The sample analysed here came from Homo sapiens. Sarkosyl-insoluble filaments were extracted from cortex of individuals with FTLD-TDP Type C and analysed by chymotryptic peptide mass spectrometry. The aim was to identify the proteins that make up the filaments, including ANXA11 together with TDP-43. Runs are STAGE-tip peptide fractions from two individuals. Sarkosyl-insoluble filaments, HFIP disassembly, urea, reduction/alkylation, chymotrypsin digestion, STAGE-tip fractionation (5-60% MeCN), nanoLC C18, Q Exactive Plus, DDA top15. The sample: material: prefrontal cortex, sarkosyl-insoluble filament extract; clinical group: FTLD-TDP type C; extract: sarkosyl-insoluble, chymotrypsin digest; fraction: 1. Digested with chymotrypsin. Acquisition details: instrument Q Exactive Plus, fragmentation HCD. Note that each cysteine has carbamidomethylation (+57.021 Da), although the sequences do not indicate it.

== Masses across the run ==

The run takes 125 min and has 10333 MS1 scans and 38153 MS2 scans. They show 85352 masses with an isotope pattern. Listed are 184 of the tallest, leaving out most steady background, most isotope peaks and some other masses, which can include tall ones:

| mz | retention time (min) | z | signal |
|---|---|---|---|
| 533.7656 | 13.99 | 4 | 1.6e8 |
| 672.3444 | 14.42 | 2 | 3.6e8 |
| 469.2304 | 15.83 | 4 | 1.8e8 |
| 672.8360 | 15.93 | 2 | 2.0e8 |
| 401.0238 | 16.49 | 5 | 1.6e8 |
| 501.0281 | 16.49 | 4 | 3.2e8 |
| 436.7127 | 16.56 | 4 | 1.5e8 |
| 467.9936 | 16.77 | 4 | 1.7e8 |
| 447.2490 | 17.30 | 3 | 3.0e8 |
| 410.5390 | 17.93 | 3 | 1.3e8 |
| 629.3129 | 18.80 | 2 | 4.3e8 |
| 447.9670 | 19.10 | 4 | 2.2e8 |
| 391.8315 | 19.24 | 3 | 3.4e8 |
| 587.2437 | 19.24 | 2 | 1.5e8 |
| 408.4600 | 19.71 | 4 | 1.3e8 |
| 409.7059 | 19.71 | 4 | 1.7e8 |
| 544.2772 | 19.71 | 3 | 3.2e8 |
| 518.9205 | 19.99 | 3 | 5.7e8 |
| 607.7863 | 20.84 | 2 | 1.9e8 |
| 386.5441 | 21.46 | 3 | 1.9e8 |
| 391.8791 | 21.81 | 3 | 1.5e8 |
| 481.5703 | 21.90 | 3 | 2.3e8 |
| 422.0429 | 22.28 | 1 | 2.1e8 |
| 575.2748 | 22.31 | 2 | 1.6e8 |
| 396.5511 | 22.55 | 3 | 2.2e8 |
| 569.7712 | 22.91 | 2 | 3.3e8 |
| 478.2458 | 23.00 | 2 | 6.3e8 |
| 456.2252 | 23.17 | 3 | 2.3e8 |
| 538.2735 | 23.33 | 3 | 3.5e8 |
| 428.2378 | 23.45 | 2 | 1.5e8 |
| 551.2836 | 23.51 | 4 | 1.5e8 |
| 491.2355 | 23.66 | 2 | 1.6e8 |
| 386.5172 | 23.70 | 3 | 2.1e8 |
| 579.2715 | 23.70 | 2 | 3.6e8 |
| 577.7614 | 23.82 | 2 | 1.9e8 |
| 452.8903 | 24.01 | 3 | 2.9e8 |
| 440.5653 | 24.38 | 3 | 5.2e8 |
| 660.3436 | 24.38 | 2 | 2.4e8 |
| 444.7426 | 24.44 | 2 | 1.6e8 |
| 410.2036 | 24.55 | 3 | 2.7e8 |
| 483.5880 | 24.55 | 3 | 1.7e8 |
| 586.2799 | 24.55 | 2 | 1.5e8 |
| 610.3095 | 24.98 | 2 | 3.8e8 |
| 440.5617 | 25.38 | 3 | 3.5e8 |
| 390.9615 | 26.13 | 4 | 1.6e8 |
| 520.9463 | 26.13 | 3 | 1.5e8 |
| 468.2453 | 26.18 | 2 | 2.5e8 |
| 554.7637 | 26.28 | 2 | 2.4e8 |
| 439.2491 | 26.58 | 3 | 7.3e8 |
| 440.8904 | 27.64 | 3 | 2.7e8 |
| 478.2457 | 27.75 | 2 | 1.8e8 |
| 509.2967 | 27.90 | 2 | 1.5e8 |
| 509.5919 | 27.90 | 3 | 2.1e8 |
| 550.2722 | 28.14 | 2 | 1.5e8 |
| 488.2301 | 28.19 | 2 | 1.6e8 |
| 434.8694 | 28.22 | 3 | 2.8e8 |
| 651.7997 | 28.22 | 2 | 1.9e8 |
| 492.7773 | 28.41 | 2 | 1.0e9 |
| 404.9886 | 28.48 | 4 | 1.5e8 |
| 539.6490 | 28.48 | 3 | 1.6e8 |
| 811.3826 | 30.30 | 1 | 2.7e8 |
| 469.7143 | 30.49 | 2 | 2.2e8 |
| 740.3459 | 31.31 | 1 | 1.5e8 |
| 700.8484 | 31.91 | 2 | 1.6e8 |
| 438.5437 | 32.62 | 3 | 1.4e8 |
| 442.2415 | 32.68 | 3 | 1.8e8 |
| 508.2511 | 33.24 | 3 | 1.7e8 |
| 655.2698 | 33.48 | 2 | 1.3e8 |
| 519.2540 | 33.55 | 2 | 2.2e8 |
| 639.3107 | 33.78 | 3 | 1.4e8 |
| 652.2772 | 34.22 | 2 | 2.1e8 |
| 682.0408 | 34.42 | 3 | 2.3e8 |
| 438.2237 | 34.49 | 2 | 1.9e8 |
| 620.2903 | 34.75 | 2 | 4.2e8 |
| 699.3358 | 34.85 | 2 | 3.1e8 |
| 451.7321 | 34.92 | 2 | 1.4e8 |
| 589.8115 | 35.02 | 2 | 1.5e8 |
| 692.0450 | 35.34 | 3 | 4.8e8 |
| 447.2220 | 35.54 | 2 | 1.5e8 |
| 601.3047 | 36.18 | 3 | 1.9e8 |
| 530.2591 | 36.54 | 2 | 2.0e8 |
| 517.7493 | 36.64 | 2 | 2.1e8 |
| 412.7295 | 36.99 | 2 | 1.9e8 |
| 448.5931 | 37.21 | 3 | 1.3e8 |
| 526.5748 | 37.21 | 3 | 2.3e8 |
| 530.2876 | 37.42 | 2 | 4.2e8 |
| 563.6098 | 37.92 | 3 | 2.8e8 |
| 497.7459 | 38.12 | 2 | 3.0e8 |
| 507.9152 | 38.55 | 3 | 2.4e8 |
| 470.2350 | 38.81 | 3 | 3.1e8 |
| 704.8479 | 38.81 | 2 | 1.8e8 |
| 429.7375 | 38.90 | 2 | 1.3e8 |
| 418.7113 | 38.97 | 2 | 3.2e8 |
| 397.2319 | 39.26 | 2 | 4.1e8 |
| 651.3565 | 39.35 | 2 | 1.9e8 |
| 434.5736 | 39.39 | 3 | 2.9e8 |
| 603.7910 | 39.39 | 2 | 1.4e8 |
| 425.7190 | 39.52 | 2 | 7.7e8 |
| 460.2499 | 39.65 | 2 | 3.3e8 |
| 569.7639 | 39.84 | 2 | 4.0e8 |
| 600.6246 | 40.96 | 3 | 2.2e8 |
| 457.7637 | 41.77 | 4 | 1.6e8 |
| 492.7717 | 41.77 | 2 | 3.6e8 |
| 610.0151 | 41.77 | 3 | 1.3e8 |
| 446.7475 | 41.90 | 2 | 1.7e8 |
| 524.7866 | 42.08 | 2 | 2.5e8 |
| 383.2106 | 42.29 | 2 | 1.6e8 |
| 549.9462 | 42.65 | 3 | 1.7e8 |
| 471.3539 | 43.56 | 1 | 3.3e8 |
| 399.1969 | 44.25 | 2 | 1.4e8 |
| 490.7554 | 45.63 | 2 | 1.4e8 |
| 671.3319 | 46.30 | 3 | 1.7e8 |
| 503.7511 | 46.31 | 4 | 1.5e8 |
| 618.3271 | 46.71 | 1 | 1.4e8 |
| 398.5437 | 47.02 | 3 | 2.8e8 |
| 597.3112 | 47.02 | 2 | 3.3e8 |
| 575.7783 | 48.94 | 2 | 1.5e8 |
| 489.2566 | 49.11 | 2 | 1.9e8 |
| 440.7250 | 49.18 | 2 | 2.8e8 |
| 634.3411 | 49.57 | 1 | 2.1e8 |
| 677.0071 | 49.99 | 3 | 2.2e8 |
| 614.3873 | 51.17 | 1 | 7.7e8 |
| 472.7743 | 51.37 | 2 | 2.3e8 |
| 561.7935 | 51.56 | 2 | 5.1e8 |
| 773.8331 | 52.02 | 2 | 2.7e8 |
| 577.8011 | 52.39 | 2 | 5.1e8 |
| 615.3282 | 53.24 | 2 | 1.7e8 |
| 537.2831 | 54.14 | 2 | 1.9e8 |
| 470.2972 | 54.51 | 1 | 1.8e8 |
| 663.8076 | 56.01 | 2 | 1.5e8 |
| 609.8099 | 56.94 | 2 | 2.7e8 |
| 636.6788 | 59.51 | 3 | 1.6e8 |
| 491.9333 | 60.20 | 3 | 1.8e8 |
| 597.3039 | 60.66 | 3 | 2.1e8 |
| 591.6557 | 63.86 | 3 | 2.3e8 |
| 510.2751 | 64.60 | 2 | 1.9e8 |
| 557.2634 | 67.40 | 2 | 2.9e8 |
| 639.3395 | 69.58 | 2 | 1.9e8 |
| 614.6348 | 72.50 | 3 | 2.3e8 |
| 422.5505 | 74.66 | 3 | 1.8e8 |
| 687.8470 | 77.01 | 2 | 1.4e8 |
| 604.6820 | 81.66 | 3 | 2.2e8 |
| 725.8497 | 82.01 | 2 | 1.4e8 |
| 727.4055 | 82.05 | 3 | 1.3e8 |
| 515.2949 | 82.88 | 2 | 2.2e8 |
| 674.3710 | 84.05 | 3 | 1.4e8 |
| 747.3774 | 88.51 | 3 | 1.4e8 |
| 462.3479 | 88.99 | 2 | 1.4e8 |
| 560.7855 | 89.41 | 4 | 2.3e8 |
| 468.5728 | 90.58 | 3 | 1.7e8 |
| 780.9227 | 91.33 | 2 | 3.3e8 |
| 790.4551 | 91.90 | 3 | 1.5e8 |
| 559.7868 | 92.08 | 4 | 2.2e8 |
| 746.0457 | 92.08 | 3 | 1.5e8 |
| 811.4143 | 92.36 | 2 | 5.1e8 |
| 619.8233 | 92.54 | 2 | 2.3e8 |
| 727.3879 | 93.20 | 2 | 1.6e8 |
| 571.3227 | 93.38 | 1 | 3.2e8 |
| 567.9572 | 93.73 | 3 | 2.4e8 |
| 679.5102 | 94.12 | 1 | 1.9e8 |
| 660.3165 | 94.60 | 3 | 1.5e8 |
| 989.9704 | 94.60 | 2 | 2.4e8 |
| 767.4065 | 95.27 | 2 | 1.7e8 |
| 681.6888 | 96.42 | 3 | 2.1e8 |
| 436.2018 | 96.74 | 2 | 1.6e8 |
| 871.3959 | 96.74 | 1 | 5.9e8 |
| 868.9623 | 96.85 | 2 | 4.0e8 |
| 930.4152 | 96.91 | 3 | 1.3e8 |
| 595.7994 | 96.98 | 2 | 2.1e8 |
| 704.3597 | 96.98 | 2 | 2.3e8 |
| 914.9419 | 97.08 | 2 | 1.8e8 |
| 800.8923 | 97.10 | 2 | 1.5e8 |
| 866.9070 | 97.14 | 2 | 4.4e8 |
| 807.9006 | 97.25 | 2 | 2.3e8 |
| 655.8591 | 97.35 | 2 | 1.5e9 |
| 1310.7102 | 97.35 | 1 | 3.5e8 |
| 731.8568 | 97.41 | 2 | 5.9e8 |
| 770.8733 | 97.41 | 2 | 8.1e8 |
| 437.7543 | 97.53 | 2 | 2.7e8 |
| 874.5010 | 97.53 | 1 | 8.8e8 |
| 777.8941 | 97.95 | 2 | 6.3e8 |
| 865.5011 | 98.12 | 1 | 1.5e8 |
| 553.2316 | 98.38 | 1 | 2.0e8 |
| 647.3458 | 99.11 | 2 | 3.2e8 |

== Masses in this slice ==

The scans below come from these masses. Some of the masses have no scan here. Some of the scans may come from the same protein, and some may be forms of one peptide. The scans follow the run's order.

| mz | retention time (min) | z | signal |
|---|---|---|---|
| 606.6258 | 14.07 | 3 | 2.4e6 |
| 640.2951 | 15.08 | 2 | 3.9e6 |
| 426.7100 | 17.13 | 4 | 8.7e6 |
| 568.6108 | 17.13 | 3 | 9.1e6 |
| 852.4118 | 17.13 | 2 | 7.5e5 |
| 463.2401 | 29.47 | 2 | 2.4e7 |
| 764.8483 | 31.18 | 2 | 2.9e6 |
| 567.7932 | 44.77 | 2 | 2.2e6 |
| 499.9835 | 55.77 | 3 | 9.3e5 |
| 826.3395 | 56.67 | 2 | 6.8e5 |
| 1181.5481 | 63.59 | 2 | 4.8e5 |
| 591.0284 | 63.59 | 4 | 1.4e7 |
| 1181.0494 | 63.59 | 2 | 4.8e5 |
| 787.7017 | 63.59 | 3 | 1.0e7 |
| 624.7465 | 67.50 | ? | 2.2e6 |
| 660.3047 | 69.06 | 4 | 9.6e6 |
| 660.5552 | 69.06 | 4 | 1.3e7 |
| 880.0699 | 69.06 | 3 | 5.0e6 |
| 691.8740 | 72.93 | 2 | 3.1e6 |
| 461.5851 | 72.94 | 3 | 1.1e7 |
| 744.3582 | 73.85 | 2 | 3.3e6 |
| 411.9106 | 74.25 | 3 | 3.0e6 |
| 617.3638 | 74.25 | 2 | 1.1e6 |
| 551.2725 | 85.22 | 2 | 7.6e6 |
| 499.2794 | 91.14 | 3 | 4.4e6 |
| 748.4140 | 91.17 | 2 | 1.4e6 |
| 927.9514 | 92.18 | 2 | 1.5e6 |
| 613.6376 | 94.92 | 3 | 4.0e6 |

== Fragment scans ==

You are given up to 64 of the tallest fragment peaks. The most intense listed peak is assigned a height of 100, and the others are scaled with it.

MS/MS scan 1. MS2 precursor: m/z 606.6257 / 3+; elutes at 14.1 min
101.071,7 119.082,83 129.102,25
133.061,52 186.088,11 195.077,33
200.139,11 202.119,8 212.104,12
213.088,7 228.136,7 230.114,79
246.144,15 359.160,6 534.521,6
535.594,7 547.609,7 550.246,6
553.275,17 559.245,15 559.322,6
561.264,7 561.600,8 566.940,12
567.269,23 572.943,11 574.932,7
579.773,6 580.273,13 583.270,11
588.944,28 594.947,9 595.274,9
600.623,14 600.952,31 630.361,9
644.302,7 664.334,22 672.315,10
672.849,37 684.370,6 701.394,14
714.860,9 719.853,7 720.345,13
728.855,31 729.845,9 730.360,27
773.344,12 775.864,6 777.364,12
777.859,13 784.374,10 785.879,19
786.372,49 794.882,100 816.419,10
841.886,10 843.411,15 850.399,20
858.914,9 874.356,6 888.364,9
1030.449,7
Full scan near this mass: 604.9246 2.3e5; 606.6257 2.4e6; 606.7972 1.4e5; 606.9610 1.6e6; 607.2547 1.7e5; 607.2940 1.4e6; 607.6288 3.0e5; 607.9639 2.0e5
Assignments: 133.061 y1, 246.144 y2, 559.322 y5, 630.361 y6, 701.394 y7, 816.419 y8, 672.849 y12 2+, 730.360 y13 2+, 794.882 y14 2+, 858.914 y15 2+, 572.943 y15 3+, 230.114 b2, 359.160 b3, 874.356 b7, 559.245 b9 2+, 729.845 b13 2+, 843.411 b15 2+, 228.136 y2-H2O, 684.370 y7-NH3, 664.334 y12-NH3 2+, 785.879 y14-H2O 2+, 786.372 y14-NH3 2+, 850.399 y15-NH3 2+, 212.104 b2-H2O, 213.088 b2-NH3, 777.859 b14-H2O 2+, 202.119 a2, 600.623 p-H2O 3+, 600.952 p-NH3 3+, 186.088 int(AN), 200.139 int(AK), 101.071 Imm-Q
Best candidate: TQEDERDKDAAKANLN
Chance of being right: 99%
Protein: Succinate--CoA ligase [ADP-forming] subunit beta, mitochondrial (SUCLA2, Q9P2R7)

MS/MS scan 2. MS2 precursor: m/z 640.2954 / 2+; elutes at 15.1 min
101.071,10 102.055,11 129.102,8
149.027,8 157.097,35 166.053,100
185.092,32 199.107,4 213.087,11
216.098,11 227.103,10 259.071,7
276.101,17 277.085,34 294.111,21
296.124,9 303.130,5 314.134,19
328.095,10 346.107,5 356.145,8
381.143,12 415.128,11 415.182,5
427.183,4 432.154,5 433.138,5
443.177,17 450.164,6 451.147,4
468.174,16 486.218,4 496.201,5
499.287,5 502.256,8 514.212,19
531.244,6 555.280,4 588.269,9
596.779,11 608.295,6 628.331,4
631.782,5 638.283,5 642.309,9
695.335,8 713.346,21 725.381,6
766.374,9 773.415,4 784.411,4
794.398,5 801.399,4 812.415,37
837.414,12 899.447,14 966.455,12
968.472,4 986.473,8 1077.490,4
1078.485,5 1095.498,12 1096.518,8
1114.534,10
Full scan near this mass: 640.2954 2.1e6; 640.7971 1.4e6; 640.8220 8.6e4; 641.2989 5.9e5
Assignments: 166.053 y1, 294.111 y2, 381.143 y3, 468.174 y4, 638.283 y6, 766.374 y7, 837.414 y8, 966.455 y9, 1095.498 y10, 596.779 y11 2+, 185.092 b2, 314.134 b3, 443.177 b4, 514.212 b5, 642.309 b6, 713.346 b7, 812.415 b8, 899.447 b9, 986.473 b10, 1114.534 b11, 276.101 y2-H2O, 277.085 y2-NH3, 450.164 y4-H2O, 451.147 y4-NH3, 773.415 y8-CH4SO, 1077.490 y10-H2O, 588.269 y11-NH3 2+, 296.124 b3-H2O, 496.201 b5-H2O, 695.335 b7-H2O, 794.398 b8-H2O, 968.472 b10-H2O, 1096.518 b11-H2O, 157.097 a2, 415.182 a4, 486.218 a5, 608.295 p-CH4SO 2+, 631.782 p-NH3 2+, 199.107 int(PE-CO), 216.098 int(SQ), 227.103 int(PE), 303.130 int(SSQ), 356.145 int(PEE), 427.183 int(PEEA), 555.280 int(PEEAK), 101.071 Imm-Q, 102.055 Imm-E, 1078.485 y10-H2O isotope
Best candidate: SPEEAKAVSSQM[Oxidation]
Chance of being right: 99%
Protein: Succinate--CoA ligase [ADP-forming] subunit beta, mitochondrial (SUCLA2, Q9P2R7)

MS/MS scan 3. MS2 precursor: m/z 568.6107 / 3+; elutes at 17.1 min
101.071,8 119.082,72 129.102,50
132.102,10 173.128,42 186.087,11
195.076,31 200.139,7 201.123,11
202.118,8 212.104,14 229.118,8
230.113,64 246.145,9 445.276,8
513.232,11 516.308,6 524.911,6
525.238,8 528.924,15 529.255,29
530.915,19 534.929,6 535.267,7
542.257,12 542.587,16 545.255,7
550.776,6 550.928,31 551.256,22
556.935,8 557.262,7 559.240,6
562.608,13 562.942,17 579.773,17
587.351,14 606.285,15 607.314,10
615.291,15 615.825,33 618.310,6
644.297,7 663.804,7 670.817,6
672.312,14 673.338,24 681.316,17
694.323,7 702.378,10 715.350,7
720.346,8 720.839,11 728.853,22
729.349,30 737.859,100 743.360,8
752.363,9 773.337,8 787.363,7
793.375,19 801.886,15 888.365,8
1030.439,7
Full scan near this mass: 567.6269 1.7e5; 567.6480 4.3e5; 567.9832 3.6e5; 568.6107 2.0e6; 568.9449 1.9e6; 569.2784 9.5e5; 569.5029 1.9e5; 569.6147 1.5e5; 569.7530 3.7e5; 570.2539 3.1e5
Against scan 1, the neutral mass is about 114.05 Da lighter. Shared peaks include scan 1's b2 and b9 2+. Moved by the same mass: scan 1's y2 to 132.102 (y1 here), y5 to 445.276 (y4 here), y6 to 516.308 (y5 here), y7 to 587.351 (y6 here), y8 to 702.378 (y7 here).
Assignments: 132.102 y1, 246.145 y2, 445.276 y4, 516.308 y5, 587.351 y6, 702.378 y7, 615.825 y11 2+, 673.338 y12 2+, 737.859 y13 2+, 801.886 y14 2+, 534.929 y14 3+, 230.113 b2, 559.240 b9 2+, 694.323 b12 2+, 229.118 y2-NH3, 607.314 y11-NH3 2+, 728.853 y13-H2O 2+, 729.349 y13-NH3 2+, 793.375 y14-NH3 2+, 212.104 b2-H2O, 720.839 b13-H2O 2+, 202.118 a2, 562.608 p-H2O 3+, 186.087 int(AN), 200.139 int(AK), 101.071 Imm-Q, 535.267 y14 3+ isotope, 562.942 p-H2O 3+ isotope
Best candidate: TQEDERDKDAAKANL
Chance of being right: 99%
Protein: Succinate--CoA ligase [ADP-forming] subunit beta, mitochondrial (SUCLA2, Q9P2R7)

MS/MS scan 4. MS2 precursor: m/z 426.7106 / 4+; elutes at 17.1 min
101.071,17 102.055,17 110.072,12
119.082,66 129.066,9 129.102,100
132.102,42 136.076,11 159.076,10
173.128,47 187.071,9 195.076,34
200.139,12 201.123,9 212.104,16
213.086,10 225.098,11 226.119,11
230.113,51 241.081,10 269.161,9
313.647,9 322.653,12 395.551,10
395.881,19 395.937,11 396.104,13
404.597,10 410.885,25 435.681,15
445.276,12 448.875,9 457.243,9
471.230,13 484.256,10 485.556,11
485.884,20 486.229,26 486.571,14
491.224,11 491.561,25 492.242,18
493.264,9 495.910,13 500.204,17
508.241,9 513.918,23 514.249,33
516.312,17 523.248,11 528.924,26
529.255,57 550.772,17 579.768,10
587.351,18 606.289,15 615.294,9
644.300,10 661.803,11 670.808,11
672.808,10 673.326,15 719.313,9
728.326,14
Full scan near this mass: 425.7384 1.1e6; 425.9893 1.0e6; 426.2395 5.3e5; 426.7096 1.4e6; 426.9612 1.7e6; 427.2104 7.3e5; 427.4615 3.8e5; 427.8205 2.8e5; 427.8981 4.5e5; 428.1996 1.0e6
The same neutral mass as scan 3, in a different charge state and at about the same time. Shared peaks include that scan's b2, y1, y4, y5 and y6.
Assignments: 132.102 y1, 445.276 y4, 516.312 y5, 587.351 y6, 410.885 y11 3+, 492.242 y13 3+, 230.113 b2, 212.104 b2-H2O, 213.086 b2-NH3, 101.071 Imm-Q, 102.055 Imm-E
Best candidate: TQEDERDKDAAKANL
Chance of being right: 99%
Protein: Succinate--CoA ligase [ADP-forming] subunit beta, mitochondrial (SUCLA2, Q9P2R7)

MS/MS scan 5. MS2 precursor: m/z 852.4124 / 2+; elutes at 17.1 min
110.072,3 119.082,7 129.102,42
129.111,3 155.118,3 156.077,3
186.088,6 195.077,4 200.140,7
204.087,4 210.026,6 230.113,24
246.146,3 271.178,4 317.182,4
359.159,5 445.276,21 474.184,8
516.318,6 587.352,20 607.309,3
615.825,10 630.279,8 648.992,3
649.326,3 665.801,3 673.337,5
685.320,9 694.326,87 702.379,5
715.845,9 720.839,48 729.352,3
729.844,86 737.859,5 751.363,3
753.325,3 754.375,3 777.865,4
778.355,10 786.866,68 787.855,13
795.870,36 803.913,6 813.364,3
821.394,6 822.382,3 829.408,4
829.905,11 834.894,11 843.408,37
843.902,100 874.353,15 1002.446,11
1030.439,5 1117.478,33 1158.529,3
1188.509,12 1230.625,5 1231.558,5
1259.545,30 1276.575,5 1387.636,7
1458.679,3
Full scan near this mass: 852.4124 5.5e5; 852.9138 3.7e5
Same neutral mass as scan 3, in a different charge state and at about the same time. Recurring here: that scan's y2, y4, y5, y6, y7, y11 2+, y12 2+ and y13 2+.
Assignments: 246.146 y2, 317.182 y3, 445.276 y4, 516.318 y5, 587.352 y6, 702.379 y7, 615.825 y11 2+, 673.337 y12 2+, 737.859 y13 2+, 230.113 b2, 359.159 b3, 474.184 b4, 874.353 b7, 1002.446 b8, 1117.478 b9, 1188.509 b10, 1259.545 b11, 630.279 b11 2+, 1387.636 b12, 694.326 b12 2+, 1458.679 b13, 729.844 b13 2+, 786.866 b14 2+, 607.309 y11-NH3 2+, 729.352 y13-NH3 2+, 685.320 b12-H2O 2+, 720.839 b13-H2O 2+, 777.865 b14-H2O 2+, 778.355 b14-NH3 2+, 1231.558 a11, 843.408 p-H2O 2+, 843.902 p-NH3 2+, 186.088 int(AN), 200.140 int(AK), 271.178 int(AAK)
Best candidate: TQEDERDKDAAKANL
Chance of being right: 99%
Protein: Succinate--CoA ligase [ADP-forming] subunit beta, mitochondrial (SUCLA2, Q9P2R7)

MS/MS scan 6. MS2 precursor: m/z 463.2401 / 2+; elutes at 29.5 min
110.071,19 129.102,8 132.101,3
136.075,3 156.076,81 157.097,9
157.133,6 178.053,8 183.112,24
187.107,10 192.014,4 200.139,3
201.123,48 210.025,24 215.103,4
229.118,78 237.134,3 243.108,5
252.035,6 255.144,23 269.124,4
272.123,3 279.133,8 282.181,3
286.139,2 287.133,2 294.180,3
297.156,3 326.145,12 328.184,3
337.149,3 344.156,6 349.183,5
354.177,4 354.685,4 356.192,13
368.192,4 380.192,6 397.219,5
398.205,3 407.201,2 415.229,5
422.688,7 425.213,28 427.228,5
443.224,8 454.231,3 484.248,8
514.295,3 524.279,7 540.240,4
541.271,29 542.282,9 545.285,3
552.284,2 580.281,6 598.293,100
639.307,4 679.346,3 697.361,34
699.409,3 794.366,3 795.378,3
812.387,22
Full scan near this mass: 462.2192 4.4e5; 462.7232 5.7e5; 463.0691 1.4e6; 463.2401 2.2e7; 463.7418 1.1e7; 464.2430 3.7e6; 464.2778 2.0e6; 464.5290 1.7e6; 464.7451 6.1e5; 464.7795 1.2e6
Assignments: 156.076 y1, 255.144 y2, 356.192 y3, 427.228 y4, 484.248 y5, 541.271 y6, 598.293 y7, 697.361 y8, 349.183 y8 2+, 812.387 y9, 229.118 b2, 328.184 b3, 237.134 y2-H2O, 580.281 y7-H2O, 679.346 y8-H2O, 201.123 a2, 454.231 p-H2O 2+, 129.102 int(VG-CO), 157.097 int(VG), 187.107 int(DV-CO), 215.103 int(DV), 243.108 int(GGGA), 272.123 int(DVG), 287.133 int(GGAT), 110.071 Imm-H
Best candidate: LDVGGGATVH
Chance of being right: 99%
Protein: Succinate--CoA ligase [ADP-forming] subunit beta, mitochondrial (SUCLA2, Q9P2R7)

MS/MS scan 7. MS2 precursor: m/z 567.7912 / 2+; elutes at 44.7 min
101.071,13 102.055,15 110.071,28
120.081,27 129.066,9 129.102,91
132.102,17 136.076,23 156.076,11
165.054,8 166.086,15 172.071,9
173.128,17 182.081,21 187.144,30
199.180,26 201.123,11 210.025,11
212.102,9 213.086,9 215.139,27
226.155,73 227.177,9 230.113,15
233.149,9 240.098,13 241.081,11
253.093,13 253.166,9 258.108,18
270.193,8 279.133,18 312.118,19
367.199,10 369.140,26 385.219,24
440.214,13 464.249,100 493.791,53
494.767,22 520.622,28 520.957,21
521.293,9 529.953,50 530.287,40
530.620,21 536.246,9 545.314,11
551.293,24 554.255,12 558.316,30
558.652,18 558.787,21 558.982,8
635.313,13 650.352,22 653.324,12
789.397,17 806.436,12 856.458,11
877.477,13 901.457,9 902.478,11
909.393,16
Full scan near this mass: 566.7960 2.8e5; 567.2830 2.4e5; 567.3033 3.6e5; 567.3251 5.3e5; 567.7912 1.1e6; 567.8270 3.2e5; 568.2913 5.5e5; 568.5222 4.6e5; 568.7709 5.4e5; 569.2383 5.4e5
Assignments: 182.081 y1, 367.199 y3, 464.249 y4, 650.352 y6, 806.436 y8, 877.477 y9, 258.108 b2, 240.098 b2-H2O, 241.081 b2-NH3, 312.118 b3-NH3, 369.140 b4-NH3, 554.255 b6-H2O, 653.324 b7-H2O, 101.071 a1, 230.113 a2, 558.787 p-H2O 2+, 102.055 Imm-E, 136.076 Imm-Y
Best candidate: QEAGVSVPKGY
Chance of being right: 99%
Protein: Succinate--CoA ligase [ADP-forming] subunit beta, mitochondrial (SUCLA2, Q9P2R7)

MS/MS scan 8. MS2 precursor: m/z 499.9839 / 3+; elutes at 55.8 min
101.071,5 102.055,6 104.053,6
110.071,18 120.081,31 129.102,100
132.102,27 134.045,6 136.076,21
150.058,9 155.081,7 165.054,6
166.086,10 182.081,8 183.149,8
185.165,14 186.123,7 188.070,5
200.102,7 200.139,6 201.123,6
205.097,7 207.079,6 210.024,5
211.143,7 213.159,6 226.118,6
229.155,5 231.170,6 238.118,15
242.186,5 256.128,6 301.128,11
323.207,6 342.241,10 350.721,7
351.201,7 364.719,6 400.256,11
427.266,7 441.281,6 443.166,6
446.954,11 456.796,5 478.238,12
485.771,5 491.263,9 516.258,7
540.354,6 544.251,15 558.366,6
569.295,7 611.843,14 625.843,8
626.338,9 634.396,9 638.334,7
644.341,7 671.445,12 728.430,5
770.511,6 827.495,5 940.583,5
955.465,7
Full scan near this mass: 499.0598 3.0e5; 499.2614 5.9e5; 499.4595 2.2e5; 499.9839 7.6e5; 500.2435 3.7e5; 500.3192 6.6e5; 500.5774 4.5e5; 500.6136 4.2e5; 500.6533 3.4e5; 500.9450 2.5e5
Assignments: 132.102 y1, 231.170 y2, 558.366 y5, 671.445 y6, 770.511 y7, 242.186 b2, 728.430 b7, 364.719 b7 2+, 827.495 b8, 940.583 b9, 634.396 b12 2+, 213.159 y2-H2O, 101.071 Imm-Q
Best candidate: KLGSKDVVIKAQVL
Chance of being right: 90%
Protein: Succinate--CoA ligase [ADP-forming] subunit beta, mitochondrial (SUCLA2, Q9P2R7)

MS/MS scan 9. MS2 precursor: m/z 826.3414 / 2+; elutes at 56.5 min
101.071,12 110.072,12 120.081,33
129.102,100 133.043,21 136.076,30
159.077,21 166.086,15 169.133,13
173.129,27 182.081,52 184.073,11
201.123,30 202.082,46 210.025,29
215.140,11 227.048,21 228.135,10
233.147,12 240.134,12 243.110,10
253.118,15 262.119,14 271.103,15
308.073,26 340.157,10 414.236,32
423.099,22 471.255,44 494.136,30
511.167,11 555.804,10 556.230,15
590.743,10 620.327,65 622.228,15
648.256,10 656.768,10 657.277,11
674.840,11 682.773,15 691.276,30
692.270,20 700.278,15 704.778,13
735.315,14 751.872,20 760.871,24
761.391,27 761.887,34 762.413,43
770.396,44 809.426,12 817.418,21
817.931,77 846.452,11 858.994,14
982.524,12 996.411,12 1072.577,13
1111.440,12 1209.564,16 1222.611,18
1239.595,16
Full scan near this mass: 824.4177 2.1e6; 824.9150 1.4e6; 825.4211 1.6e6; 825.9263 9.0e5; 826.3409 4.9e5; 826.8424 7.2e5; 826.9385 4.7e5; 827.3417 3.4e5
Assignments: 182.081 y1, 253.118 y2, 308.073 b2, 423.099 b3, 494.136 b4, 622.228 b5, 735.315 b6, 556.230 b9 2+, 656.768 b11 2+, 700.278 b12 2+, 590.743 b10-H2O 2+, 648.256 b11-NH3 2+, 691.276 b12-H2O 2+, 133.043 a1, 120.081 Imm-F, 136.076 Imm-Y
Best candidate: CM[Oxidation]DAKINFDSNSAY
Chance of being right: 99%
Protein: Succinate--CoA ligase [ADP-forming] subunit beta, mitochondrial (SUCLA2, Q9P2R7)

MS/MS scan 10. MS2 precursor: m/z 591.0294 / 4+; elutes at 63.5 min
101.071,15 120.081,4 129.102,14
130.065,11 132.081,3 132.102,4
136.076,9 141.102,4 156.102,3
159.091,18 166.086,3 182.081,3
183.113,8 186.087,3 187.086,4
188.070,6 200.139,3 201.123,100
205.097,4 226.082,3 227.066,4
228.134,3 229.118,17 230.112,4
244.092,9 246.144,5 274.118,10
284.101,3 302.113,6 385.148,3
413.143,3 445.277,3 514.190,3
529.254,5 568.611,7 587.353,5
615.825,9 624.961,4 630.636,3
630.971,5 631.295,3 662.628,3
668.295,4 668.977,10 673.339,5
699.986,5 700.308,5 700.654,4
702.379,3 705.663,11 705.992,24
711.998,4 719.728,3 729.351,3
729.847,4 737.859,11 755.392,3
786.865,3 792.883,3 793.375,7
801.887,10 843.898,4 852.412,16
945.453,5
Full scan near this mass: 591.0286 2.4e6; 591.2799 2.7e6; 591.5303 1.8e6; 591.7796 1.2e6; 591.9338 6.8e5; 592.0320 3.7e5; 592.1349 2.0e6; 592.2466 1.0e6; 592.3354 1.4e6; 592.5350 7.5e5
Relative to scan 4, this peptide measures about 657.28 Da heavier. Shared peaks include scan 4's y1, y4 and y6.
Assignments: 132.102 y1, 246.144 y2, 445.277 y4, 587.353 y6, 702.379 y7, 615.825 y11 2+, 673.339 y12 2+, 737.859 y13 2+, 801.887 y14 2+, 852.412 y15 2+, 568.611 y15 3+, 945.453 y16 2+, 630.636 y16 3+, 668.977 y17 3+, 229.118 b2, 705.992 b18 3+, 228.134 y2-H2O, 729.351 y13-NH3 2+, 792.883 y14-H2O 2+, 793.375 y14-NH3 2+, 843.898 y15-NH3 2+, 201.123 a2, 186.087 int(AN), 200.139 int(AK), 230.112 int(TQ), 244.092 int(QD), 274.118 int(DW-CO), 302.113 int(DW), 101.071 Imm-Q, 159.091 Imm-W, 630.971 y16 3+ isotope, 729.847 y13-NH3 2+ isotope
Best candidate: DLQDWTQEDERDKDAAKANL
Chance of being right: 99%
Protein: Succinate--CoA ligase [ADP-forming] subunit beta, mitochondrial (SUCLA2, Q9P2R7)

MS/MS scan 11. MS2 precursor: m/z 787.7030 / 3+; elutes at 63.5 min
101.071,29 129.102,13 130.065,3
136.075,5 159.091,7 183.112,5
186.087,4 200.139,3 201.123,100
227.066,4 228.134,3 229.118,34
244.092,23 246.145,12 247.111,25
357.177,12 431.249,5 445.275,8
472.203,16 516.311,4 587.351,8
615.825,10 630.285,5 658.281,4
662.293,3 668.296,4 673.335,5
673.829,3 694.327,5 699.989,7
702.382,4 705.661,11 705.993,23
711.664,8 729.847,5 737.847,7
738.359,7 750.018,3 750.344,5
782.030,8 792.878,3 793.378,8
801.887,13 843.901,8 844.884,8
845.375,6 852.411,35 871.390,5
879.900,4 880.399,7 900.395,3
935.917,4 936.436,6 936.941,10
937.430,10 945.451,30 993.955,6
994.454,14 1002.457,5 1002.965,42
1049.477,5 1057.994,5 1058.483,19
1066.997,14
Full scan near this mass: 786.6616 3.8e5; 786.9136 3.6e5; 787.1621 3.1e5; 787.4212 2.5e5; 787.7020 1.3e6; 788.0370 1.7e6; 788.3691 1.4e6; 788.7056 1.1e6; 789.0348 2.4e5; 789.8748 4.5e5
The same neutral mass as scan 10, at another charge and at about the same time. Recurring here: scan 10's y4, y6, y7, y11 2+, y12 2+, y14 2+, y15 2+ and y16 2+.
Assignments: 246.145 y2, 445.275 y4, 516.311 y5, 587.351 y6, 702.382 y7, 615.825 y11 2+, 673.335 y12 2+, 801.887 y14 2+, 852.411 y15 2+, 945.451 y16 2+, 1002.965 y17 2+, 1066.997 y18 2+, 711.664 y18 3+, 229.118 b2, 357.177 b3, 472.203 b4, 658.281 b5, 1058.483 b18 2+, 228.134 y2-H2O, 792.878 y14-H2O 2+, 793.378 y14-NH3 2+, 843.901 y15-NH3 2+, 936.941 y16-NH3 2+, 993.955 y17-H2O 2+, 994.454 y17-NH3 2+, 1057.994 y18-H2O 2+, 1049.477 b18-H2O 2+, 201.123 a2, 630.285 a5, 782.030 p-NH3 3+, 186.087 int(AN), 200.139 int(AK), 244.092 int(QD), 101.071 Imm-Q, 159.091 Imm-W
Best candidate: DLQDWTQEDERDKDAAKANL
Chance of being right: 99%
Protein: Succinate--CoA ligase [ADP-forming] subunit beta, mitochondrial (SUCLA2, Q9P2R7)

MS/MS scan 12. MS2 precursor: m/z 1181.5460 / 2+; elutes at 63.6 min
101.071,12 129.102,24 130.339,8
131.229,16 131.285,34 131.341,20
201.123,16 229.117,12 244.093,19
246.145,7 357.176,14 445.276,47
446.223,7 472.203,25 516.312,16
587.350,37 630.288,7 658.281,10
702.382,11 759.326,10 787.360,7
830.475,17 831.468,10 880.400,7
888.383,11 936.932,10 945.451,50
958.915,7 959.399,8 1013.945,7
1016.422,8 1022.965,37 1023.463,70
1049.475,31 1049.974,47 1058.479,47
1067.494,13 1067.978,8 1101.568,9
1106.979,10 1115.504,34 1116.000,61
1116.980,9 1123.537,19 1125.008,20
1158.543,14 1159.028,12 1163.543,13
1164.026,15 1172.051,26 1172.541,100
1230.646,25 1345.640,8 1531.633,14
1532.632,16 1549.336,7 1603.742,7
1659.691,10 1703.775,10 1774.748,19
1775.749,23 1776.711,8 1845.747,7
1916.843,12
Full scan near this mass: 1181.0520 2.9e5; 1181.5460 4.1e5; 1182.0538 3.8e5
Assignments: 246.145 y2, 445.276 y4, 516.312 y5, 587.350 y6, 702.382 y7, 830.475 y8, 1230.646 y11, 945.451 y16 2+, 1123.537 y19 2+, 229.117 b2, 357.176 b3, 472.203 b4, 658.281 b5, 759.326 b6, 1016.422 b8, 1531.633 b12, 1774.748 b14, 1916.843 b16, 958.915 b16 2+, 1022.965 b17 2+, 1058.479 b18 2+, 1115.504 b19 2+, 936.932 y16-NH3 2+, 1013.945 b17-H2O 2+, 1049.475 b18-H2O 2+, 1049.974 b18-NH3 2+, 1106.979 b19-NH3 2+, 201.123 a2, 630.288 a5, 1172.051 p-H2O 2+, 1172.541 p-NH3 2+, 244.093 int(QD), 101.071 Imm-Q, 1023.463 b17 2+ isotope, 1116.000 b19 2+ isotope, 1532.632 b12 isotope, 1775.749 b14 isotope
Best candidate: DLQDWTQEDERDKDAAKANL via the M+1 peak
Chance of being right: 90%
Protein: Succinate--CoA ligase [ADP-forming] subunit beta, mitochondrial (SUCLA2, Q9P2R7)

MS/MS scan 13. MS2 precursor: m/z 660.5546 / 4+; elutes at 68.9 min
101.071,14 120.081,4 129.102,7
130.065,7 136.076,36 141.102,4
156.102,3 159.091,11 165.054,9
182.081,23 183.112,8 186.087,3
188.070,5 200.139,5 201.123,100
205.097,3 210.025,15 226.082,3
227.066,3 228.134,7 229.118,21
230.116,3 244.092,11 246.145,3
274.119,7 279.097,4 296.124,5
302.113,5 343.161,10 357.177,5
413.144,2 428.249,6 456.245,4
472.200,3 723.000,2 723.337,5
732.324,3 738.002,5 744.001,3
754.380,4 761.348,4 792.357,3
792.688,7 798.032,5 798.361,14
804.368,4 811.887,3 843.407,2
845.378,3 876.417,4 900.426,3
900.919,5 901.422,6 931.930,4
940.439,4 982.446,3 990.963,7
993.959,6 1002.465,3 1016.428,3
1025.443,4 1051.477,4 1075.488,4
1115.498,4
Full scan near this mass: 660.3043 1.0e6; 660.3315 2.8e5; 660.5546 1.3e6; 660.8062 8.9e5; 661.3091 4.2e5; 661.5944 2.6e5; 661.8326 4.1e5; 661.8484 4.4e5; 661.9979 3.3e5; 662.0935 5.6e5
Assignments: 182.081 y1, 296.124 y2, 754.380 y13 2+, 811.887 y14 2+, 876.417 y15 2+, 940.439 y16 2+, 990.963 y17 2+, 723.000 y18 3+, 761.348 y19 3+, 229.118 b2, 357.177 b3, 472.200 b4, 1016.428 b8, 1115.498 b19 2+, 744.001 b19 3+, 279.097 y2-NH3, 931.930 y16-NH3 2+, 982.446 y17-NH3 2+, 1075.488 y18-NH3 2+, 201.123 a2, 186.087 int(AN), 200.139 int(AK), 228.134 int(NL), 244.092 int(QD), 274.119 int(DW-CO), 302.113 int(DW), 101.071 Imm-Q, 136.076 Imm-Y, 159.091 Imm-W, 723.337 y18 3+ isotope
Best candidate: DLQDWTQEDERDKDAAKANLNY via the M+1 peak
Chance of being right: 99%
Protein: Succinate--CoA ligase [ADP-forming] subunit beta, mitochondrial (SUCLA2, Q9P2R7)

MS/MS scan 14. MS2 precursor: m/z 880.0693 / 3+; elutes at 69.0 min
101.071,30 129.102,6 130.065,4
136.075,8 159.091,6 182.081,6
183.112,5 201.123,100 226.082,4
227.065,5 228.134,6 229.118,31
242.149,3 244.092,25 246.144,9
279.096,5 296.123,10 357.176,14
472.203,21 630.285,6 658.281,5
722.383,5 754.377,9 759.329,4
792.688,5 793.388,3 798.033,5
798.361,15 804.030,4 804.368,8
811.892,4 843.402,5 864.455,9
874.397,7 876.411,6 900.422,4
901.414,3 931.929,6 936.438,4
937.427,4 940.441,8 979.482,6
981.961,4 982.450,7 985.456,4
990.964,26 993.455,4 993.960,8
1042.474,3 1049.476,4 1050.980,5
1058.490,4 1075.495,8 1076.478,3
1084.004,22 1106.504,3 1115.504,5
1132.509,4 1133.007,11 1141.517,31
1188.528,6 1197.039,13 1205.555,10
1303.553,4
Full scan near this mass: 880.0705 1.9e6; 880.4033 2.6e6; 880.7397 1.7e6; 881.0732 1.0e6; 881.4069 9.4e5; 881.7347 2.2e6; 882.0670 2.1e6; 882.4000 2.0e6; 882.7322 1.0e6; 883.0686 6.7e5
Relative to scan 10, this peptide measures about 277.10 Da heavier. Shared peaks include scan 10's b2. Moved by the same mass, divided by the ion's charge: that scan's y4 to 722.383 (y6 here), y6 to 864.455 (y8 here), y7 to 979.482 (y9 here), y11 2+ to 754.377 (y13 2+ here), y12 2+ to 811.892 (y14 2+ here).
Assignments: 182.081 y1, 296.123 y2, 722.383 y6, 864.455 y8, 979.482 y9, 754.377 y13 2+, 811.892 y14 2+, 876.411 y15 2+, 940.441 y16 2+, 990.964 y17 2+, 1084.004 y18 2+, 1141.517 y19 2+, 1205.555 y20 2+, 804.030 y20 3+, 229.118 b2, 357.176 b3, 472.203 b4, 658.281 b5, 759.329 b6, 1058.490 b18 2+, 1115.504 b19 2+, 279.096 y2-NH3, 931.929 y16-NH3 2+, 981.961 y17-H2O 2+, 982.450 y17-NH3 2+, 1075.495 y18-NH3 2+, 1132.509 y19-H2O 2+, 1133.007 y19-NH3 2+, 1197.039 y20-NH3 2+, 1049.476 b18-H2O 2+, 1106.504 b19-H2O 2+, 201.123 a2, 630.285 a5, 874.397 p-NH3 3+, 228.134 int(NL), 242.149 int(LQ), 244.092 int(QD), 101.071 Imm-Q, 136.075 Imm-Y, 159.091 Imm-W, 804.368 y20 3+ isotope
Best candidate: DLQDWTQEDERDKDAAKANLNY
Chance of being right: 99%
Protein: Succinate--CoA ligase [ADP-forming] subunit beta, mitochondrial (SUCLA2, Q9P2R7)

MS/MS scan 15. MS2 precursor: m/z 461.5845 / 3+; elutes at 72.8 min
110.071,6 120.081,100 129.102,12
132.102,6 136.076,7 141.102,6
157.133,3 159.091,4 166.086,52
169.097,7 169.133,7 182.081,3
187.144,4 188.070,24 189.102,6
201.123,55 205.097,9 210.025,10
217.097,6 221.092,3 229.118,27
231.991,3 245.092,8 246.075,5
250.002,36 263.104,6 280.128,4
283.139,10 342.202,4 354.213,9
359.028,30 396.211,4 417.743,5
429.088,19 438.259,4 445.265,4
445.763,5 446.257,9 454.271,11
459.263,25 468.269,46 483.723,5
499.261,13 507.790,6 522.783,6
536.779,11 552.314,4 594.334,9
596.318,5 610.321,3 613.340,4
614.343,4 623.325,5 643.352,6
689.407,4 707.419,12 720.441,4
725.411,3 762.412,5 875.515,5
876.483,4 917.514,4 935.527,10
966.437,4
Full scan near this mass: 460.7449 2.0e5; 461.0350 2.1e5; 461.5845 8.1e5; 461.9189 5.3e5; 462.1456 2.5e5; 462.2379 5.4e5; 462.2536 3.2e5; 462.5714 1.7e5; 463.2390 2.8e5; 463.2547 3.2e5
Assignments: 166.086 y1, 280.128 y2, 229.118 b2, 342.202 b3, 720.441 b6, 417.743 b8 2+, 935.527 b9, 468.269 b9 2+, 552.314 b11 2+, 263.104 y2-NH3, 917.514 b9-H2O, 459.263 b9-H2O 2+, 507.790 b10-H2O 2+, 201.123 a2, 141.102 int(PA-CO), 169.097 int(PA), 283.139 int(PAN), 110.071 Imm-H, 120.081 Imm-F
Best candidate: DIIKLHGGTPANF
Chance of being right: 99%
Protein: Succinate--CoA ligase [ADP-forming] subunit beta, mitochondrial (SUCLA2, Q9P2R7)

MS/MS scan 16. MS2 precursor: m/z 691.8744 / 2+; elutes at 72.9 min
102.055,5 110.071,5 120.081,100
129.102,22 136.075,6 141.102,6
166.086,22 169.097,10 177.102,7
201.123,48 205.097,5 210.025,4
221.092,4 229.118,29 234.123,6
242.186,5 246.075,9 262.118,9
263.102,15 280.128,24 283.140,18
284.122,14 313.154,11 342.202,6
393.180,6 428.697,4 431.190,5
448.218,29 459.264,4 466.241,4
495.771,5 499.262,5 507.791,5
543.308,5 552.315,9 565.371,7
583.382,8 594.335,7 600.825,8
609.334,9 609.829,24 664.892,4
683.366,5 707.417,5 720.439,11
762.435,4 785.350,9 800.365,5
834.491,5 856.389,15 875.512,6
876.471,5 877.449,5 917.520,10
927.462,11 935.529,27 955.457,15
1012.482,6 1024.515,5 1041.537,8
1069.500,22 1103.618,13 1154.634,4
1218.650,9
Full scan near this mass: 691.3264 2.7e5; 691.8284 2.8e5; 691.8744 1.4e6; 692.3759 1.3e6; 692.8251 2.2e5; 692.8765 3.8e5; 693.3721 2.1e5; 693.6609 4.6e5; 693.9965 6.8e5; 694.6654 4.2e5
Same neutral mass as scan 15, in a different charge state and at about the same time. Shared peaks include that scan's b2, b3, b6, b9, b11 2+, y1 and y2.
Assignments: 166.086 y1, 280.128 y2, 448.218 y4, 800.365 y8, 1041.537 y10, 1154.634 y11, 229.118 b2, 342.202 b3, 583.382 b5, 720.439 b6, 935.529 b9, 1103.618 b11, 552.315 b11 2+, 609.334 b12 2+, 262.118 y2-H2O, 263.102 y2-NH3, 431.190 y4-NH3, 1024.515 y10-NH3, 565.371 b5-H2O, 917.520 b9-H2O, 459.264 b9-H2O 2+, 507.791 b10-H2O 2+, 543.308 b11-H2O 2+, 600.825 b12-NH3 2+, 201.123 a2, 683.366 p-NH3 2+, 141.102 int(PA-CO), 169.097 int(PA), 242.186 int(IK), 283.140 int(PAN), 110.071 Imm-H, 120.081 Imm-F
Best candidate: DIIKLHGGTPANF
Chance of being right: 99%
Protein: Succinate--CoA ligase [ADP-forming] subunit beta, mitochondrial (SUCLA2, Q9P2R7)

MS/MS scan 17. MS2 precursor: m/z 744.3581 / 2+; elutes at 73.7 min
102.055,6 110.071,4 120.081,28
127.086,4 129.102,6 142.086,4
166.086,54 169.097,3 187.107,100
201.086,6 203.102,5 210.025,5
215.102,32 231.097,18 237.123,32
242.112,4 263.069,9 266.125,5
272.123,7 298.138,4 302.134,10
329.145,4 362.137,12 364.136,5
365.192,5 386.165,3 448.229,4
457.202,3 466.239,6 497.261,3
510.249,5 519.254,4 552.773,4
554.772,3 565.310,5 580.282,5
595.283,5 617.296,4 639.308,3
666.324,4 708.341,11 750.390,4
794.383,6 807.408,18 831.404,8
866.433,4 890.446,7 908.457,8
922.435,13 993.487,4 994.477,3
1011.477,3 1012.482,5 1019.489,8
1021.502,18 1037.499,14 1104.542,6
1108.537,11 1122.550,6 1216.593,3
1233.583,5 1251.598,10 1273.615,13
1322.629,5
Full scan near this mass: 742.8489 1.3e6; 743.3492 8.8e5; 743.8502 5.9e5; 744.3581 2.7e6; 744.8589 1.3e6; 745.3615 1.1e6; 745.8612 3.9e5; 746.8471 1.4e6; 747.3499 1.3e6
Assignments: 166.086 y1, 237.123 y2, 831.404 y7, 1216.593 y12, 1273.615 y13, 215.102 b2, 272.123 b3, 329.145 b4, 386.165 b5, 457.202 b6, 794.383 b9, 922.435 b10, 1021.502 b11, 1122.550 b12, 1251.598 b13, 1322.629 b14, 639.308 b8-H2O, 1104.542 b12-H2O, 552.773 b12-H2O 2+, 1233.583 b13-H2O, 617.296 b13-H2O 2+, 187.107 a2, 201.086 int(EA), 203.102 int(TE-CO), 231.097 int(TE), 266.125 int(HQ), 302.134 int(TEA), 365.192 int(VHQ), 466.239 int(TVHQ), 102.055 Imm-E, 110.071 Imm-H, 120.081 Imm-F
Best candidate: DVGGGATVHQVTEAF
Chance of being right: 99%
Protein: Succinate--CoA ligase [ADP-forming] subunit beta, mitochondrial (SUCLA2, Q9P2R7)

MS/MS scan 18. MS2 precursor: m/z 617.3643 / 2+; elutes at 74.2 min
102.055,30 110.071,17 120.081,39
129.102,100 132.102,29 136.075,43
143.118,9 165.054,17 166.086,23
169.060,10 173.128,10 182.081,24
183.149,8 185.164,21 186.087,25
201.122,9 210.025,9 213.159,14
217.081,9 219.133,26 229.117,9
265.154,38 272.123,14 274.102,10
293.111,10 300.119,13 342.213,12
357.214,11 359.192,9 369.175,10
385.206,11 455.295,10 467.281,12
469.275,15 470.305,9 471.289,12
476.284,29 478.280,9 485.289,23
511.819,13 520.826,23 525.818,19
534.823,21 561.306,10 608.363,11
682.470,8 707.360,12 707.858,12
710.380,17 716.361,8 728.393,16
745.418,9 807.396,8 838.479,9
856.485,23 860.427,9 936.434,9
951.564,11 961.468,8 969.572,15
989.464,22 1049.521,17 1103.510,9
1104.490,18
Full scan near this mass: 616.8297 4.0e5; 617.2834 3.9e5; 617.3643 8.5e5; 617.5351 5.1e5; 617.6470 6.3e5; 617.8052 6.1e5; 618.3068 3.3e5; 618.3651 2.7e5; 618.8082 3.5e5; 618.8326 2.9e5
Assignments: 166.086 y1, 265.154 y2, 217.081 b2, 274.102 b3, 728.393 b8, 856.485 b9, 969.572 b10, 485.289 b10 2+, 534.823 b11 2+, 369.175 b4-H2O, 710.380 b8-H2O, 838.479 b9-H2O, 951.564 b10-H2O, 476.284 b10-H2O 2+, 525.818 b11-H2O 2+, 102.055 a1, 342.213 int(KGGV), 120.081 Imm-F
Best candidate: ESGLKGGVKIVF
Chance of being right: 99%
Protein: Succinate--CoA ligase [ADP-forming] subunit beta, mitochondrial (SUCLA2, Q9P2R7)
Further peaks fit a co-eluting peptide: GQIEREFENL/2 at m/z 617.81, with 132.102 y1, 186.087 b2, 807.396 y6, 860.427 b7, 936.434 y7, 989.464 b8, 1049.521 y8, 1103.510 b9

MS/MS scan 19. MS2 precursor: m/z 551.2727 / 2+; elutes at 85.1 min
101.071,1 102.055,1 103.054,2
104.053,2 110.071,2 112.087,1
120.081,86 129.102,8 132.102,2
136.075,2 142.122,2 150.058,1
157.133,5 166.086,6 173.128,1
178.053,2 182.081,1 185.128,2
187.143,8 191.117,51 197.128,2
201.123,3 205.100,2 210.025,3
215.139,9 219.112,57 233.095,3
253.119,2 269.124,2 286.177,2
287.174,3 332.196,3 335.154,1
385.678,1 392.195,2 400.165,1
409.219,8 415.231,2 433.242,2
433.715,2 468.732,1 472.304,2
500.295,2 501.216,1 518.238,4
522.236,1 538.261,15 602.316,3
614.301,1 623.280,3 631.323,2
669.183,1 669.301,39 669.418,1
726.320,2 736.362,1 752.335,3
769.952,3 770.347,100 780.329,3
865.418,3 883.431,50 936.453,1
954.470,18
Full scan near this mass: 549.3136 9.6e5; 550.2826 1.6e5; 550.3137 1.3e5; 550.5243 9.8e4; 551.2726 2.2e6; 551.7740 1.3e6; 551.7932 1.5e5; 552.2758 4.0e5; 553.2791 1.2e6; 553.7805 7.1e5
Assignments: 166.086 y1, 253.119 y2, 409.219 y3, 538.261 y4, 669.301 y5, 335.154 y5 2+, 770.347 y6, 385.678 y6 2+, 883.431 y7, 954.470 y8, 219.112 b2, 332.196 b3, 433.242 b4, 936.453 b8, 468.732 b8 2+, 392.195 y3-NH3, 752.335 y6-H2O, 865.418 y7-H2O, 415.231 b4-H2O, 191.117 a2, 157.133 int(AI-CO), 185.128 int(AI), 187.143 int(IT-CO), 197.128 int(IT-H2O), 205.100 int(TM-CO), 215.139 int(IT), 233.095 int(TM), 286.177 int(AIT), 518.238 int(TMER), 102.055 Imm-E, 104.053 Imm-M, 112.087 Imm-R-NH3, 120.081 Imm-F
Best candidate: FAITMERSF
Chance of being right: 99%
Protein: Succinate--CoA ligase [ADP-forming] subunit beta, mitochondrial (SUCLA2, Q9P2R7)

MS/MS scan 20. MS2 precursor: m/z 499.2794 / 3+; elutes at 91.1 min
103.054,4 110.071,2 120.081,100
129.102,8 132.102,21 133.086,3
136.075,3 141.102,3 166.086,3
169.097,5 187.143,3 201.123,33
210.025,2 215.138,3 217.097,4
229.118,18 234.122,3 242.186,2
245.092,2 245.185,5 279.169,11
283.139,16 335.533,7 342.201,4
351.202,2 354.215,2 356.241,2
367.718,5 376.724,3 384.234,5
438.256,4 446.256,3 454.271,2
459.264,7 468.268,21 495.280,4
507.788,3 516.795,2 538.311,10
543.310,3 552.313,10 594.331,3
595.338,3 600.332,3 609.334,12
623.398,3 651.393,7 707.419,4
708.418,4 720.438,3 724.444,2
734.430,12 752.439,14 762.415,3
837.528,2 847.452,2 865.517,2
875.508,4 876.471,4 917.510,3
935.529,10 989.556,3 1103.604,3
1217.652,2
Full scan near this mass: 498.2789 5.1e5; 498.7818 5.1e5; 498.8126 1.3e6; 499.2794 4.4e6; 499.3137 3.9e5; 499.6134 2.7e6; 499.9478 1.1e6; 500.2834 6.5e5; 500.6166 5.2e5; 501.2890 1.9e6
Compared with scan 16, this peptide measures about 113.08 Da heavier. The peaks in common include scan 16's b2, b3, b6, b9, b11 2+ and b12 2+. Moved by the same mass: that scan's y1 to 279.169 (y2 here).
Assignments: 132.102 y1, 279.169 y2, 229.118 b2, 342.201 b3, 720.438 b6, 935.529 b9, 468.268 b9 2+, 516.795 b10 2+, 552.313 b11 2+, 1217.652 b12, 609.334 b12 2+, 917.510 b9-H2O, 459.264 b9-H2O 2+, 507.788 b10-H2O 2+, 543.310 b11-H2O 2+, 600.332 b12-H2O 2+, 201.123 a2, 141.102 int(PA-CO), 169.097 int(PA), 242.186 int(IK), 283.139 int(PAN), 110.071 Imm-H, 120.081 Imm-F
Best candidate: DIIKLHGGTPANFL
Chance of being right: 99%
Protein: Succinate--CoA ligase [ADP-forming] subunit beta, mitochondrial (SUCLA2, Q9P2R7)

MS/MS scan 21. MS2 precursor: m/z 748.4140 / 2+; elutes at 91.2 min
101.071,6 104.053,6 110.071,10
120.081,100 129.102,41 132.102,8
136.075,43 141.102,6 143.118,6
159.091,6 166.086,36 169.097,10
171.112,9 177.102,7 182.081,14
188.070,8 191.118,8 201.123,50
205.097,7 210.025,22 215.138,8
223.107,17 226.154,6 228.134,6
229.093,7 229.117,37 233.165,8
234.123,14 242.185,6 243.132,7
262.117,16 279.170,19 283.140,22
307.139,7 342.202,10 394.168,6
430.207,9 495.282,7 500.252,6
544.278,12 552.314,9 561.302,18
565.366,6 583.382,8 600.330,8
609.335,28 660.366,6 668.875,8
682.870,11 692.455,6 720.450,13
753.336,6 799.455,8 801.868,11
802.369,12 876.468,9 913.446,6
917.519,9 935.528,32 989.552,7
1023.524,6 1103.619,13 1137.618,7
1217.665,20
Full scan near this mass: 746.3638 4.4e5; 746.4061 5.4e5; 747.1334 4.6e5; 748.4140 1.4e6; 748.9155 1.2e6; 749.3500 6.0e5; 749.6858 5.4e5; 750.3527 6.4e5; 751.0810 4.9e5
The same neutral mass as scan 20, at another charge and at about the same time. The peaks in common include that scan's b2, b3, b9, b11 2+, b12, b12 2+, y1 and y2.
Assignments: 132.102 y1, 279.170 y2, 561.302 y5, 913.446 y9, 229.117 b2, 342.202 b3, 583.382 b5, 935.528 b9, 1103.619 b11, 552.314 b11 2+, 1217.665 b12, 609.335 b12 2+, 682.870 b13 2+, 544.278 y5-NH3, 565.366 b5-H2O, 917.519 b9-H2O, 600.330 b12-H2O 2+, 201.123 a2, 141.102 int(PA-CO), 169.097 int(PA), 234.123 int(NF-CO), 242.185 int(IK), 262.117 int(NF), 283.140 int(PAN), 430.207 int(PANF), 110.071 Imm-H, 120.081 Imm-F
Best candidate: DIIKLHGGTPANFL
Chance of being right: 99%
Protein: Succinate--CoA ligase [ADP-forming] subunit beta, mitochondrial (SUCLA2, Q9P2R7)

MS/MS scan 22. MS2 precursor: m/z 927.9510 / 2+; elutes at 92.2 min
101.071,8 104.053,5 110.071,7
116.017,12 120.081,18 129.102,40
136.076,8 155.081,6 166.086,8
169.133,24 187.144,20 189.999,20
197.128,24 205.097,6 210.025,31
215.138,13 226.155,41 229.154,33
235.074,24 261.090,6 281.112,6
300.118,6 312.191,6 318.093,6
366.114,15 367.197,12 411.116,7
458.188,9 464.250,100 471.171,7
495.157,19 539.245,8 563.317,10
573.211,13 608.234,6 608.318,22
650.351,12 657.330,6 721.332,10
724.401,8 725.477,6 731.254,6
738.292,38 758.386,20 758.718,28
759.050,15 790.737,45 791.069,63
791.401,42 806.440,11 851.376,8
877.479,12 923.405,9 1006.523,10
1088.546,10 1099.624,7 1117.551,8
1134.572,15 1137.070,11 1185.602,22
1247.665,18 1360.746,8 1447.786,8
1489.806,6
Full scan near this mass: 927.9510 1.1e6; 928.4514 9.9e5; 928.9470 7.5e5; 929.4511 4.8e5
Against scan 7, this peptide measures about 720.32 Da heavier. Shared peaks include scan 7's y3, y4, y6, y8 and y9.
Assignments: 367.197 y3, 464.250 y4, 563.317 y5, 650.351 y6, 806.440 y8, 877.479 y9, 1006.523 y10, 1134.572 y11, 1247.665 y12, 1360.746 y13, 1489.806 y14, 235.074 b2, 366.114 b3, 495.157 b4, 608.234 b5, 721.332 b6, 1117.551 y11-NH3, 657.330 b6-CH4SO, 101.071 Imm-Q, 104.053 Imm-M, 136.076 Imm-Y
Best candidate: M[Oxidation]SMELLQEAGVSVPKGY
Chance of being right: 85%
Also possible: MSM[Oxidation]ELLQEAGVSVPKGY 15%
Protein: Succinate--CoA ligase [ADP-forming] subunit beta, mitochondrial (SUCLA2, Q9P2R7)

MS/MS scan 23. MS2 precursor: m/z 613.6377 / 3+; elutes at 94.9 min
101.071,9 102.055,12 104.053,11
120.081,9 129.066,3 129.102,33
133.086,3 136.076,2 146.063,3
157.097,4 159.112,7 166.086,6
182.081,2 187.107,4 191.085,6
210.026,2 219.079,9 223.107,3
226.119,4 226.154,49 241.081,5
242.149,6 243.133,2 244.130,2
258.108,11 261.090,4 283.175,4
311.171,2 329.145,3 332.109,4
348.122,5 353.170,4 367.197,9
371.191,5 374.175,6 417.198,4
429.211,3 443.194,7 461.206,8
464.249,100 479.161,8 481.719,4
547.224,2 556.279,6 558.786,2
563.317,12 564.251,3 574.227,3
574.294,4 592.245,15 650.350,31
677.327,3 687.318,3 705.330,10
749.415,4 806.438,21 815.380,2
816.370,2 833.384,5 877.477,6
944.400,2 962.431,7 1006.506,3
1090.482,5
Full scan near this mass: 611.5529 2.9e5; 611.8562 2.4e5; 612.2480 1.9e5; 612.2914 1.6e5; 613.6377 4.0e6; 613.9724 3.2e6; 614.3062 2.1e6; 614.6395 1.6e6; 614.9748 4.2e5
Compared with scan 22, this peptide measures about 16.00 Da lighter. The peaks in common include that scan's y3, y4, y5, y6, y8 and y9. Shifted by that mass: scan 22's b2 to 219.079, b4 to 479.161, b5 to 592.245, b6 to 705.330.
Assignments: 182.081 y1, 367.197 y3, 464.249 y4, 563.317 y5, 650.350 y6, 749.415 y7, 806.438 y8, 877.477 y9, 219.079 b2, 479.161 b4, 592.245 b5, 705.330 b6, 833.384 b7, 962.431 b8, 1090.482 b10, 558.786 y11-H2O 2+, 332.109 b3-H2O, 687.318 b6-H2O, 815.380 b7-H2O, 191.085 a2, 564.251 a5, 129.066 int(AG), 129.102 int(GV-CO), 157.097 int(GV), 159.112 int(VS-CO), 187.107 int(VS), 226.119 int(GVS-H2O), 226.154 int(PK), 242.149 int(LQ), 243.133 int(EL), 244.130 int(GVS), 258.108 int(QE), 261.090 int(ME), 283.175 int(PKG), 329.145 int(QEA), 348.122 int(SME), 371.191 int(LQE), 374.175 int(MEL), 461.206 int(SMEL), 101.071 Imm-Q, 102.055 Imm-E, 104.053 Imm-M, 136.076 Imm-Y
Best candidate: MSMELLQEAGVSVPKGY
Chance of being right: 99%
Protein: Succinate--CoA ligase [ADP-forming] subunit beta, mitochondrial (SUCLA2, Q9P2R7)

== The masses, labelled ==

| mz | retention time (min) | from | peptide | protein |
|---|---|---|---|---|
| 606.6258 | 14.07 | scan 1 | TQEDERDKDAAKANLN | SUCLA2 |
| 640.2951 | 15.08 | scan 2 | SPEEAKAVSSQM[Oxidation] | SUCLA2 |
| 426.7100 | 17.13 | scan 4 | TQEDERDKDAAKANL | SUCLA2 |
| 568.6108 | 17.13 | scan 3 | TQEDERDKDAAKANL | SUCLA2 |
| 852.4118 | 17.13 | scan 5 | TQEDERDKDAAKANL | SUCLA2 |
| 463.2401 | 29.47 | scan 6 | LDVGGGATVH | SUCLA2 |
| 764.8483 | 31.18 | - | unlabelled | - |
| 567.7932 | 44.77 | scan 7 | QEAGVSVPKGY | SUCLA2 |
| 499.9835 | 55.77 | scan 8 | KLGSKDVVIKAQVL | SUCLA2 |
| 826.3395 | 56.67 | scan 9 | CM[Oxidation]DAKINFDSNSAY | SUCLA2 |
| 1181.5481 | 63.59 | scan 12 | DLQDWTQEDERDKDAAKANL via the M+1 peak | SUCLA2 |
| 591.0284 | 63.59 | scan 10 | DLQDWTQEDERDKDAAKANL | SUCLA2 |
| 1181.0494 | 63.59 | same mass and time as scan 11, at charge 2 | DLQDWTQEDERDKDAAKANL | SUCLA2 |
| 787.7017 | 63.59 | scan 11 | DLQDWTQEDERDKDAAKANL | SUCLA2 |
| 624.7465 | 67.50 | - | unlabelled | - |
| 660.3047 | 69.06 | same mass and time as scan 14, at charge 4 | DLQDWTQEDERDKDAAKANLNY | SUCLA2 |
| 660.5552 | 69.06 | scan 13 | DLQDWTQEDERDKDAAKANLNY via the M+1 peak | SUCLA2 |
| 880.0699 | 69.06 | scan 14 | DLQDWTQEDERDKDAAKANLNY | SUCLA2 |
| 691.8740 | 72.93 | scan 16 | DIIKLHGGTPANF | SUCLA2 |
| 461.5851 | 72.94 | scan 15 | DIIKLHGGTPANF | SUCLA2 |
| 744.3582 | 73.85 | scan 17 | DVGGGATVHQVTEAF | SUCLA2 |
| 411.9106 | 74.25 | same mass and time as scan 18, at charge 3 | ESGLKGGVKIVF | SUCLA2 |
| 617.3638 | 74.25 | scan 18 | ESGLKGGVKIVF | SUCLA2 |
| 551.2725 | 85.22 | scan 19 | FAITMERSF | SUCLA2 |
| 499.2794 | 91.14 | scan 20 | DIIKLHGGTPANFL | SUCLA2 |
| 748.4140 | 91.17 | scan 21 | DIIKLHGGTPANFL | SUCLA2 |
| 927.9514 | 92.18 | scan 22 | M[Oxidation]SMELLQEAGVSVPKGY (site uncertain) | SUCLA2 |
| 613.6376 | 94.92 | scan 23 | MSMELLQEAGVSVPKGY | SUCLA2 |

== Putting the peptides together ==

- Scans 1, 2, 3, 4, 5, 6, 7, 8, 9, 10, 11, 12, 13, 14, 15, 16, 17, 18, 19, 20, 21, 22 and 23: 15 peptides of Succinate--CoA ligase [ADP-forming] subunit beta, mitochondrial (SUCLA2, Q9P2R7). These scans cover residues 59-75, 89-102, 112-135, 169-177, 270-283, 290-311 and 333-361 of its 463 residues.